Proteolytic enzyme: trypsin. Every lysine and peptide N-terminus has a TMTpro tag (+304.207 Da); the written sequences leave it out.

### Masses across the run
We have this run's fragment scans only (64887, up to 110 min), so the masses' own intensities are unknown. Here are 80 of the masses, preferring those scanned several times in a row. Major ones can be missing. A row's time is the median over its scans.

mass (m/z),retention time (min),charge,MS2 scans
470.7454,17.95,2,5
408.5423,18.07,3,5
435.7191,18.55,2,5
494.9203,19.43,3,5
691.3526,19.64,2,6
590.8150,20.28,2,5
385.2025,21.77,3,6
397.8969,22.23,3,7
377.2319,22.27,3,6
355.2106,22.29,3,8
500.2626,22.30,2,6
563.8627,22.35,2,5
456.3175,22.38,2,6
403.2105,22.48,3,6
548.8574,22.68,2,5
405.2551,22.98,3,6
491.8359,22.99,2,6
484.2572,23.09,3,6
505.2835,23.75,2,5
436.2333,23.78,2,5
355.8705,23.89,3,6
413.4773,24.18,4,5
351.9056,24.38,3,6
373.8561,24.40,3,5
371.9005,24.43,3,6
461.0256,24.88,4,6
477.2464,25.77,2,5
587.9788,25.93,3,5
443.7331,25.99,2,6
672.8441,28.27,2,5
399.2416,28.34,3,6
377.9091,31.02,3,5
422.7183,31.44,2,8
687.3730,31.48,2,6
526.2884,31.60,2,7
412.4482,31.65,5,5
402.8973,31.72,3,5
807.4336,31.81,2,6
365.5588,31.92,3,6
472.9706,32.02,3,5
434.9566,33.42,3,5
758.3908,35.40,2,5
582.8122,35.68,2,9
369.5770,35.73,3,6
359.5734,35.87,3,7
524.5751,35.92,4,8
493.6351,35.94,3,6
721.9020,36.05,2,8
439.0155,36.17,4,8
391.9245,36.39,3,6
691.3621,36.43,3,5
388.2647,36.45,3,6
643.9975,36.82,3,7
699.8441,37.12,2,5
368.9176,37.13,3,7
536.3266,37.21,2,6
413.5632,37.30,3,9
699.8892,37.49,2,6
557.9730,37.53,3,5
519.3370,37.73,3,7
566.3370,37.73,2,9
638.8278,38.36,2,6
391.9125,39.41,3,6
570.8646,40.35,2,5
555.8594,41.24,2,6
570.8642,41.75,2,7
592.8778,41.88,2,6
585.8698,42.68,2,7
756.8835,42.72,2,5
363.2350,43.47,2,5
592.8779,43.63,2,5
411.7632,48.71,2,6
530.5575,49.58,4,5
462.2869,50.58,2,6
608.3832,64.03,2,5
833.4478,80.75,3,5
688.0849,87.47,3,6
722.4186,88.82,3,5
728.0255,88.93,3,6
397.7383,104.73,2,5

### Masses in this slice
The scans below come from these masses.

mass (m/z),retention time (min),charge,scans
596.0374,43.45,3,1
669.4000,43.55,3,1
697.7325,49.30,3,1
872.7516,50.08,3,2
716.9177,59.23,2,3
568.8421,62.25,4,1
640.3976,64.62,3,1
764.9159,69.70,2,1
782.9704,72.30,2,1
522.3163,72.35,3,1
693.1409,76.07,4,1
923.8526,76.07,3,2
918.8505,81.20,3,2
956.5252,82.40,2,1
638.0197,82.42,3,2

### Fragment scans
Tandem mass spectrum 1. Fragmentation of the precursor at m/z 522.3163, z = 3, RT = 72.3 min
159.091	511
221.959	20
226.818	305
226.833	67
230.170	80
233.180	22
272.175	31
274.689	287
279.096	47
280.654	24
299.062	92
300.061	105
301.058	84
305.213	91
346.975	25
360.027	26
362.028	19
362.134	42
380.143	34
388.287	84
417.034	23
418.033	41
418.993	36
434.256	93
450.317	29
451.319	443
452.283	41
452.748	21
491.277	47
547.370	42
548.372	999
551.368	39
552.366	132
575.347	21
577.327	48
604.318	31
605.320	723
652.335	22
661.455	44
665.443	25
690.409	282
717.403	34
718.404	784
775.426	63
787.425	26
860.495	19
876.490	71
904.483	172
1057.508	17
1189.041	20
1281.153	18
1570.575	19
What each peak is:
mz,ion
159.091,Imm-W
274.689,y2^2
305.213,tag ion
434.256,b1
451.319,y1
491.277,b2
548.372,y2
577.327,a3
605.320,b3
661.455,y3
690.409,a4
718.404,b4
876.490,a5
904.483,b5
Potential peptides: {"EGNIWIPK": "99%"}

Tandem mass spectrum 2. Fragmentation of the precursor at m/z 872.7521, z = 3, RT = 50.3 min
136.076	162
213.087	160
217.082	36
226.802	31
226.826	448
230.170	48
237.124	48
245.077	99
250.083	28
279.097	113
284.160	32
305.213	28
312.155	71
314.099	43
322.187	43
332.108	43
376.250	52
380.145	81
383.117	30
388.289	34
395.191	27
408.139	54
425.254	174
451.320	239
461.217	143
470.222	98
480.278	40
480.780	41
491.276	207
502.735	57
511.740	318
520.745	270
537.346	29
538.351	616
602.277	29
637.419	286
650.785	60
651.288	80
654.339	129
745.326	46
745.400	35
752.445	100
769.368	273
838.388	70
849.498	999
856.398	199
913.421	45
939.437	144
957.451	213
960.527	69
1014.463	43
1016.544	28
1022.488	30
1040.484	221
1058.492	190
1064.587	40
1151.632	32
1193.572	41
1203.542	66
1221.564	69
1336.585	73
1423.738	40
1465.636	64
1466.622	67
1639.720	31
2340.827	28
What each peak is:
mz,ion
136.076,Imm-Y
213.087,internal PD
217.082,internal ES
245.077,internal DE
279.097,internal DY
305.213,tag ion
312.155,internal PDV
314.099,internal DES-H2O
332.108,internal DES
376.250,b1
380.145,internal TYD
408.139,internal YDE
425.254,y5^2
451.320,y1
480.278,y6-H2O^2
480.780,y6-H2O^2+i
491.276,b2
538.351,y2
637.419,y3
654.339,b3
752.445,y4
769.368,b4
838.388,b5-H2O
849.498,y5
856.398,b5
939.437,b6-H2O
957.451,b6
960.527,y6-NH3
1040.484,b7-H2O
1058.492,b7
1064.587,y7
1151.632,y8
1203.542,b8-H2O
1221.564,b8
1336.585,b9
1465.636,b10
Potential peptides: {"ADYN[+0.9840]STTYDESSQPDVSK": "99%"}

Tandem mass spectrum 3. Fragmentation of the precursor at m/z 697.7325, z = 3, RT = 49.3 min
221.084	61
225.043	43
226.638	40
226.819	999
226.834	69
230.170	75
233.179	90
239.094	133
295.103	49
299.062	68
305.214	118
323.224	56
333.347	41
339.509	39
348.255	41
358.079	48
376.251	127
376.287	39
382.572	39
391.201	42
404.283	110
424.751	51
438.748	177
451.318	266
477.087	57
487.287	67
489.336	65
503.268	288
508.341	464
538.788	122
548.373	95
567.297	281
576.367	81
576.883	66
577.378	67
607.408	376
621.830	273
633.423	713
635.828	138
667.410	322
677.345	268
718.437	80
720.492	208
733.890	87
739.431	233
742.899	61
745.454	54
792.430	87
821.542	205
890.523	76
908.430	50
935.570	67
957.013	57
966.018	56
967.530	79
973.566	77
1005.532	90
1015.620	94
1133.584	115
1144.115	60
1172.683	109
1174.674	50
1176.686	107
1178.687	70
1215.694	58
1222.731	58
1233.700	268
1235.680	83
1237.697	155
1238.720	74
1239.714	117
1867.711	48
What each peak is:
mz,ion
305.214,tag ion
376.287,a1
404.283,b1
438.748,b5^2
451.318,y1
503.268,b6^2
508.341,y2
538.788,b7^2
548.373,a3
567.297,b8^2
576.367,b3
607.408,y3
635.828,b9^2
677.345,b10-H2O^2
720.492,y4
733.890,b11-H2O^2
739.431,b4
742.899,b11^2
792.430,b12^2
821.542,y5
1005.532,b6
1015.620,y7
1133.584,b8
1215.694,y9
Potential peptides: {"VTAYHEAGHTLVGK": "99%"}

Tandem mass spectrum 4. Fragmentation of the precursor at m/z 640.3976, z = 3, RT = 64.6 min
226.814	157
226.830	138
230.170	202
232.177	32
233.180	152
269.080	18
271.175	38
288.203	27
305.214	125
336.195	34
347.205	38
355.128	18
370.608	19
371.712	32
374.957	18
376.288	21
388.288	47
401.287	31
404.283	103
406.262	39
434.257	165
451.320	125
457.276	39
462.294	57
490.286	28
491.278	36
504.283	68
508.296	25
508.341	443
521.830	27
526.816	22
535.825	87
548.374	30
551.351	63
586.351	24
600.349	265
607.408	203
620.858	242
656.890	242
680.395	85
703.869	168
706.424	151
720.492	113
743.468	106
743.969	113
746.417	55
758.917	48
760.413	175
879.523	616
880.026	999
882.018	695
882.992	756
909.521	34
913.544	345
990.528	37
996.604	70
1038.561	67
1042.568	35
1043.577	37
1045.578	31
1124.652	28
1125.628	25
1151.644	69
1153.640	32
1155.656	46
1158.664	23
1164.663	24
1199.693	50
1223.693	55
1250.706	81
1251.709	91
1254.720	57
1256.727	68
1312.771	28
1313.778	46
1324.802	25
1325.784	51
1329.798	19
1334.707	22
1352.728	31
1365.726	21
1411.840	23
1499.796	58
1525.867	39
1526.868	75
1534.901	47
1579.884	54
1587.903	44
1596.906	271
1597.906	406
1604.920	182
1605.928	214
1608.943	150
What each peak is:
mz,ion
305.214,tag ion
406.262,a1
434.257,b1
451.320,y1
462.294,b3^2
491.278,b2
508.341,y2
535.825,b4^2
600.349,b5^2
607.408,y3
656.890,b6^2
706.424,b7^2
720.492,y4
743.468,y8^2
743.969,y8^2+i
996.604,y6
1199.693,b5
1312.771,b6
1411.840,b7
Potential peptides: {"EGKFELVGK": "99%"}

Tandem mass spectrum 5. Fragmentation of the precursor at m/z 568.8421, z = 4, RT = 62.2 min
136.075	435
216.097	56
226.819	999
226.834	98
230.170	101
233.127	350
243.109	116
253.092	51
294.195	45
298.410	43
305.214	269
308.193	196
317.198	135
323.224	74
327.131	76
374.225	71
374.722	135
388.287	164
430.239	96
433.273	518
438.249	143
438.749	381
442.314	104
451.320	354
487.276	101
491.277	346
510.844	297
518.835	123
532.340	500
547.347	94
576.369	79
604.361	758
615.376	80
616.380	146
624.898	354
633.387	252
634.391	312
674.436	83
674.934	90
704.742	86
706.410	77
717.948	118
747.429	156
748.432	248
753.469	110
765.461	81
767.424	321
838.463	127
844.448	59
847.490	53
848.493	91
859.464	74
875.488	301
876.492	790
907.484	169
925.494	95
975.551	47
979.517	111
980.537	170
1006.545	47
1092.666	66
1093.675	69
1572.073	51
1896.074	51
What each peak is:
mz,ion
136.075,Imm-Y
305.214,tag ion
442.314,y2^2
451.320,y1
491.277,b2
510.844,y3^2
576.369,a3
604.361,b3
616.380,y5-NH3^2
624.898,y5^2
674.436,y6^2
674.934,y6^2+i
717.948,y7^2
753.469,y8^2
767.424,b4
838.463,b5
907.484,b6-H2O
925.494,b6
1006.545,b7-H2O
Potential peptides: {"GELYASVIDHKK": "80%", "GEIYASVIDHKK": "20%"}
These differ only by I and L, which have the same mass.

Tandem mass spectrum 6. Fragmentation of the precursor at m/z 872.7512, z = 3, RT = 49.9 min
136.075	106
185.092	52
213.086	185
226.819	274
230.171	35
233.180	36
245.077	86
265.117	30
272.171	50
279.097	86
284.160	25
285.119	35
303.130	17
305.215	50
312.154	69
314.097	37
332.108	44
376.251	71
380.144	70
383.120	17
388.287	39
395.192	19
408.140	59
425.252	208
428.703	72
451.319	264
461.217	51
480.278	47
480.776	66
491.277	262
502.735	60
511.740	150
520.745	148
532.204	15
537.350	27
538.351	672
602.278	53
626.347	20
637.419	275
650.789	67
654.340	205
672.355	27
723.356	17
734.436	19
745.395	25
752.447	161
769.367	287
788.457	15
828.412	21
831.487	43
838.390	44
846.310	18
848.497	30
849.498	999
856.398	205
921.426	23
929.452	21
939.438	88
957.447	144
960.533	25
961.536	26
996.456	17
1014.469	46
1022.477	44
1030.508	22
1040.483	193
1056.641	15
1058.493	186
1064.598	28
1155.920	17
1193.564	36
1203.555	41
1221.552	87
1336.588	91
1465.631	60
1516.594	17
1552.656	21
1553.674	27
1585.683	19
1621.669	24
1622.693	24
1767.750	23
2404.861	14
The same precursor as scan 2 and at about the same time. Recurring here: scan 2's b10, y1, y2, y3, y4, y5, y5^2 and y7.
What each peak is:
mz,ion
136.075,Imm-Y
185.092,internal PD-CO
213.086,internal PD
245.077,internal DE
265.117,internal TY
279.097,internal DY
285.119,internal SSQ-H2O
303.130,internal SSQ
305.215,tag ion
312.154,internal PDV
314.097,internal DES-H2O
332.108,internal DES
376.251,b1
380.144,internal TYD
408.140,internal YDE
425.252,y5^2
451.319,y1
480.278,y6-H2O^2
491.277,b2
538.351,y2
626.347,a3
637.419,y3
654.340,b3
734.436,y4-H2O
752.447,y4
769.367,b4
831.487,y5-H2O
838.390,b5-H2O
849.498,y5
856.398,b5
929.452,a6
939.438,b6-H2O
957.447,b6
960.533,y6-NH3
961.536,y6-NH3+i
1040.483,b7-H2O
1058.493,b7
1064.598,y7
1193.564,a8
1203.555,b8-H2O
1221.552,b8
1336.588,b9
1465.631,b10
1552.656,b11
1621.669,b12-H2O
1767.750,b13
Potential peptides: {"ADYN[+0.9840]STTYDESSQPDVSK": "99%"}

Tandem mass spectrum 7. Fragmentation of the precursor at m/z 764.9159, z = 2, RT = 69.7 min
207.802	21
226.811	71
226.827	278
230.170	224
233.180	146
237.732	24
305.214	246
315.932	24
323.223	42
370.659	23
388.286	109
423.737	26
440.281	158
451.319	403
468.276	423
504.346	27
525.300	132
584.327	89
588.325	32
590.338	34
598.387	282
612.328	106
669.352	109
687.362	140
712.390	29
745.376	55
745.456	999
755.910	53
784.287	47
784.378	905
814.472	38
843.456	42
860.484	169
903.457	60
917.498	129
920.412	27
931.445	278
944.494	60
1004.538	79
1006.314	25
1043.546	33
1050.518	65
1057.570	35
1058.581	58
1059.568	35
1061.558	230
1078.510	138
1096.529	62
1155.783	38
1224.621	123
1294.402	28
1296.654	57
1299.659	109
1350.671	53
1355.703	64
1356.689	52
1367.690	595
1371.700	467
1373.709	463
What each peak is:
mz,ion
305.214,tag ion
440.281,a1
451.319,y1
468.276,b1
525.300,b2
598.387,y2
612.328,b3
669.352,b4
745.456,y3
755.910,precursor-H2O^2
784.378,b5
843.456,y4-NH3
860.484,y4
903.457,a6
917.498,y5
931.445,b6
1004.538,y6
1043.546,y7-H2O
1050.518,a7
1061.558,y7
1078.510,b7
Potential peptides: {"YGSGN[+0.9840]FFK": "99%"}

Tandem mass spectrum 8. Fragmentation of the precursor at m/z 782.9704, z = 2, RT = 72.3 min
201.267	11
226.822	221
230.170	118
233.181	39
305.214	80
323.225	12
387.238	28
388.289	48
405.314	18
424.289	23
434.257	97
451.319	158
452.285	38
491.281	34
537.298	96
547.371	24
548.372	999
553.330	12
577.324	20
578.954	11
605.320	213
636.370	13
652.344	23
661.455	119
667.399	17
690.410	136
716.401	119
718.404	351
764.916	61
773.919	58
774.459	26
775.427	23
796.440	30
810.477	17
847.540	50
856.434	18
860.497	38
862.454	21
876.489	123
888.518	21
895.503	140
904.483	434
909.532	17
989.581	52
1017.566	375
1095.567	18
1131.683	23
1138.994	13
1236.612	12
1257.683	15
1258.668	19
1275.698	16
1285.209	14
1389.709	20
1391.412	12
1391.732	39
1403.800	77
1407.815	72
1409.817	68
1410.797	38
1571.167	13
The same neutral mass as scan 1, in a different charge state and at about the same time. Shared peaks include scan 1's b1, b2, b3, b4, b5, y1, y2 and y3.
What each peak is:
mz,ion
305.214,tag ion
434.257,b1
451.319,y1
491.281,b2
548.372,y2
577.324,a3
605.320,b3
661.455,y3
690.410,a4
718.404,b4
774.459,precursor-NH3^2
847.540,y4
876.489,a5
904.483,b5
1017.566,b6
1131.683,y7
Potential peptides: {"EGNIWIPK": "99%"}

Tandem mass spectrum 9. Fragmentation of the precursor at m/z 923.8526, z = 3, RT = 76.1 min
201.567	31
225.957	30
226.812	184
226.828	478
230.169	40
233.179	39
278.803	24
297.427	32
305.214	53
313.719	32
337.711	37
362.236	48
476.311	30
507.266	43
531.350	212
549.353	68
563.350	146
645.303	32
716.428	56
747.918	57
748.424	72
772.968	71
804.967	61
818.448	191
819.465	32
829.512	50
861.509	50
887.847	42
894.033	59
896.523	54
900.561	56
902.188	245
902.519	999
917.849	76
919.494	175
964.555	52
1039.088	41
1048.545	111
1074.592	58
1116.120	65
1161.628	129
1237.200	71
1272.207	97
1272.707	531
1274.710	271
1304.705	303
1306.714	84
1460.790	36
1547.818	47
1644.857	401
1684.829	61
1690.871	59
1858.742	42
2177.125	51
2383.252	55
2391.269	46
What each peak is:
mz,ion
305.214,tag ion
362.236,b1
507.266,y4
563.350,b5^2
748.424,b9^2
804.967,b10^2
818.448,y7
861.509,b11^2
902.519,precursor-CH4SO^3
917.849,precursor-H2O^3
919.494,y8
1039.088,y16^2
1048.545,y9
1074.592,y17^2
1161.628,y10
1274.710,y11
1460.790,y13
1547.818,y14
1644.857,y15
2391.269,y19-NH3
Potential peptides: {"GLM[+15.9949]AKPSGEIIETPITANFR": "99%"}

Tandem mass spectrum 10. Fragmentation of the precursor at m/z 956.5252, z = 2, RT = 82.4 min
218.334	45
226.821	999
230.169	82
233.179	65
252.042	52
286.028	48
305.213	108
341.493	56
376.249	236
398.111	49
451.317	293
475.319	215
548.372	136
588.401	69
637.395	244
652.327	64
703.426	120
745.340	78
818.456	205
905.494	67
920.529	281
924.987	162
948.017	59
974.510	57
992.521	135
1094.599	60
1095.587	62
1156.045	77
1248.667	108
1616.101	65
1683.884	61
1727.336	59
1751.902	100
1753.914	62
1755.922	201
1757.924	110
What each peak is:
mz,ion
305.213,tag ion
376.249,b1
451.317,y1
475.319,b2
588.401,b3
637.395,y2
703.426,b4
818.456,b5
905.494,b6
920.529,y4
948.017,precursor-NH3^2
974.510,b7-H2O
992.521,b7
1094.599,y6
Potential peptides: {"AVLDDSSPWWK": "99%"}

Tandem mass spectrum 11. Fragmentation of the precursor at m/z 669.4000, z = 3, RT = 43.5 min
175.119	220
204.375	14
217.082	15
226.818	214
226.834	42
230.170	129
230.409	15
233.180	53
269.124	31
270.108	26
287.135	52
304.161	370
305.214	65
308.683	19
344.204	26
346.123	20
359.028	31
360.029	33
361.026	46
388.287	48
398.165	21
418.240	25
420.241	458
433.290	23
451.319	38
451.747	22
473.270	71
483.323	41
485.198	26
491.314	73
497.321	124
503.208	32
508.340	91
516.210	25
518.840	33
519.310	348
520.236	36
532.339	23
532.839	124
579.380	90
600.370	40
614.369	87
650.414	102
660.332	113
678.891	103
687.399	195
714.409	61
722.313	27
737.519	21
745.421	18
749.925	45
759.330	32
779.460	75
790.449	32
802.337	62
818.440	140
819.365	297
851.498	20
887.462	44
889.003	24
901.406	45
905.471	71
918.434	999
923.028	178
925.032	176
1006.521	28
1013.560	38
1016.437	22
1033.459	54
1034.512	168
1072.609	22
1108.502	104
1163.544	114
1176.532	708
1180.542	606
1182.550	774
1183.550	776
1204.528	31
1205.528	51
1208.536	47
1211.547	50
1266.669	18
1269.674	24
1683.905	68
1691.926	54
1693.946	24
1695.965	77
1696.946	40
What each peak is:
mz,ion
305.214,tag ion
433.290,b2^2
451.319,y1
491.314,y2-NH3
497.321,b3^2
508.340,y2
532.839,b4^2
579.380,y3
614.369,b5^2
650.414,y4
678.891,b6^2
714.409,b7^2
737.519,b1
749.925,b8^2
779.460,y5
1013.560,y7
1269.674,y9
Potential peptides: {"KQQAYEAAGK": "90%"}
Further peaks fit a co-eluting peptide: DVPAMSEER, charge 2, m/z 669.34; its peaks: y1 175.119, y2 304.161, b2 519.310, y4 520.236, b4 687.399, y6 722.313, b5 818.440, y7 819.365, b6 905.471, y8 918.434, b7 1034.512

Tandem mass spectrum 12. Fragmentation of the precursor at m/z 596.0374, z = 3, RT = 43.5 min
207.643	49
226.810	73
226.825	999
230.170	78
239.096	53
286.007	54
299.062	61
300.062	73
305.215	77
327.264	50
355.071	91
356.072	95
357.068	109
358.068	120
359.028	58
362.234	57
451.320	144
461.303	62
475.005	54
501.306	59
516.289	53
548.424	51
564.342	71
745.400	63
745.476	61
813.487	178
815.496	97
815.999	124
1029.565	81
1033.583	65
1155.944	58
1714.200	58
What each peak is: no ion series assigned
Potential peptides: no confident match

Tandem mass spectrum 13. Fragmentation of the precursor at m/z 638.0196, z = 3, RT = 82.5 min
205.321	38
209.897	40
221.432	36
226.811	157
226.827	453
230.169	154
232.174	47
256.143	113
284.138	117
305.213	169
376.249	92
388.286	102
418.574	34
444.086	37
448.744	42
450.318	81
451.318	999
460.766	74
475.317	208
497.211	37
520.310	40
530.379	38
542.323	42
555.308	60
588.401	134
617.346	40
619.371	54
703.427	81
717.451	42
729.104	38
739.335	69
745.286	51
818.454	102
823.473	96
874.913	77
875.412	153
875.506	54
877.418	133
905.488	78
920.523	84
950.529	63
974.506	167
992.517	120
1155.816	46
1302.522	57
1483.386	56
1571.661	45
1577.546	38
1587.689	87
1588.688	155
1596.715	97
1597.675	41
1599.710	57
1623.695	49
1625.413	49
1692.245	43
Same neutral mass as scan 10, at another charge and at about the same time. The peaks in common include scan 10's b2, b3, b4, b5, b6, b7, y1 and y4.
What each peak is:
mz,ion
305.213,tag ion
376.249,b1
451.318,y1
460.766,y4^2
475.317,b2
588.401,b3
703.427,b4
818.454,b5
823.473,y3
905.488,b6
920.523,y4
974.506,b7-H2O
992.517,b7
Potential peptides: {"AVLDDSSPWWK": "99%"}

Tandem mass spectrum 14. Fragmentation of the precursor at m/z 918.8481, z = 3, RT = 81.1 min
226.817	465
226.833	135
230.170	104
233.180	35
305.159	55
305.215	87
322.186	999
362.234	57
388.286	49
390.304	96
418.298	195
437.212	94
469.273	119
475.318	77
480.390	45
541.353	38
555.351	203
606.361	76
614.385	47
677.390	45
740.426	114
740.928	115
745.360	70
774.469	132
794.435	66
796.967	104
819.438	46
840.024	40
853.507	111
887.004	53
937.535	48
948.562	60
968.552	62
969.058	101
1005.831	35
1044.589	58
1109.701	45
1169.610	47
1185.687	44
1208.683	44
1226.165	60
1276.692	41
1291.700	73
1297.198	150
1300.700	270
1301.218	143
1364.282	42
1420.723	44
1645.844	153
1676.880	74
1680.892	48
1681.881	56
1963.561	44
What each peak is:
mz,ion
305.159,y2-NH3
305.215,tag ion
322.186,y2
362.234,b1
437.212,y3
475.318,b2
555.351,b5^2
606.361,b3
677.390,b4
740.426,b9^2
740.928,b9^2+i
796.967,b10^2
819.438,y7
853.507,b11^2
968.552,b13^2
969.058,b13^2+i
1109.701,b5
1645.844,y15
Potential peptides: {"GLMAKPSGEIIETPITAN[+0.9840]FR": "99%"}

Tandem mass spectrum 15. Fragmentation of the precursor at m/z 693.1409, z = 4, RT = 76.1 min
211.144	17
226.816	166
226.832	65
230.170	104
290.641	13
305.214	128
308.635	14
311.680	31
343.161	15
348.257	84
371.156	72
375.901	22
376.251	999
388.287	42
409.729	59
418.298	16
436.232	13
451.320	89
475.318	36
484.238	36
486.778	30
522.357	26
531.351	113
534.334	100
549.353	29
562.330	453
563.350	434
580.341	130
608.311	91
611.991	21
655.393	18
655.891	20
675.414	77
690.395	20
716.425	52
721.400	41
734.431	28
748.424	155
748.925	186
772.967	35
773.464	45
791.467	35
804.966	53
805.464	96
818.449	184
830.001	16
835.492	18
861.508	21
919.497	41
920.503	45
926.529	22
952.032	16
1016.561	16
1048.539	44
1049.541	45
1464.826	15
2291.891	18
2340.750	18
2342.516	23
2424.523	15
The same neutral mass as scan 9, at another charge and at about the same time. Shared peaks include scan 9's b5^2, b9^2, b10^2, b11^2, y7, y8 and y9.
What each peak is:
mz,ion
305.214,tag ion
371.156,internal PSGE
409.729,y7^2
436.232,y3
475.318,b2
484.238,internal PSGEI
563.350,b5^2
608.311,y5
655.393,b7^2
655.891,b7^2+i
721.400,y6
748.424,b9^2
748.925,b9^2+i
804.966,b10^2
805.464,b10^2+i
818.449,y7
861.508,b11^2
919.497,y8
920.503,y8+i
1016.561,b14-NH3^2
1048.539,y9
1049.541,y9+i
Potential peptides: {"GLM[+15.9949]AKPSGEIIETPITANFR": "99%"}

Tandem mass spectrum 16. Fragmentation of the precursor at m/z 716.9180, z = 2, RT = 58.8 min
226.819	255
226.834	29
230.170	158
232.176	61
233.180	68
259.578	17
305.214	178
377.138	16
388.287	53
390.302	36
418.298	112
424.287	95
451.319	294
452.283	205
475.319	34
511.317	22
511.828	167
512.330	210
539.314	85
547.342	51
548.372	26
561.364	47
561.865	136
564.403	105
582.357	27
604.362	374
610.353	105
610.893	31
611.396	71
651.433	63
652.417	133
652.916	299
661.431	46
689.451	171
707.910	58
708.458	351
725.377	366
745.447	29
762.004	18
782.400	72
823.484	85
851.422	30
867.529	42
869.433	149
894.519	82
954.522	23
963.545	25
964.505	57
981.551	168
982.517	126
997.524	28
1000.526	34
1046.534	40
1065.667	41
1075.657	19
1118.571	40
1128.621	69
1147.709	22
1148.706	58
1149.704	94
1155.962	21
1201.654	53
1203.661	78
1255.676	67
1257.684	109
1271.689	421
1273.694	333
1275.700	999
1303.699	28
What each peak is:
mz,ion
305.214,tag ion
424.287,a1
451.319,y1
452.283,b1
511.317,a2
539.314,b2
564.403,y2
582.357,a3
610.353,b3
651.433,y3
707.910,precursor-H2O^2
708.458,y4
725.377,b4
782.400,b5
823.484,y5
851.422,b6-H2O
869.433,b6
894.519,y6
954.522,a7
963.545,y7-H2O
964.505,b7-H2O
981.551,y7
982.517,b7
Potential peptides: {"FSADGSLK": "99%"}

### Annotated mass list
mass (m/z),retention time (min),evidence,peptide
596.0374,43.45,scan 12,unassigned
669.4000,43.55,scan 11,KQQAYEAAGK
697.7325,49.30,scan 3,VTAYHEAGHTLVGK
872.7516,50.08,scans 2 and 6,ADYN[+0.9840]STTYDESSQPDVSK
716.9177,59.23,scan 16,FSADGSLK
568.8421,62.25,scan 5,GELYASVIDHKK (I or L uncertain)
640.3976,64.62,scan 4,EGKFELVGK
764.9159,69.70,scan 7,YGSGN[+0.9840]FFK
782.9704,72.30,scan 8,EGNIWIPK
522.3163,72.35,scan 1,EGNIWIPK
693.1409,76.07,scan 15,GLM[+15.9949]AKPSGEIIETPITANFR
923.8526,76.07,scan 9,GLM[+15.9949]AKPSGEIIETPITANFR
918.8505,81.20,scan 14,GLMAKPSGEIIETPITAN[+0.9840]FR
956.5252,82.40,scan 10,AVLDDSSPWWK
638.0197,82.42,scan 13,AVLDDSSPWWK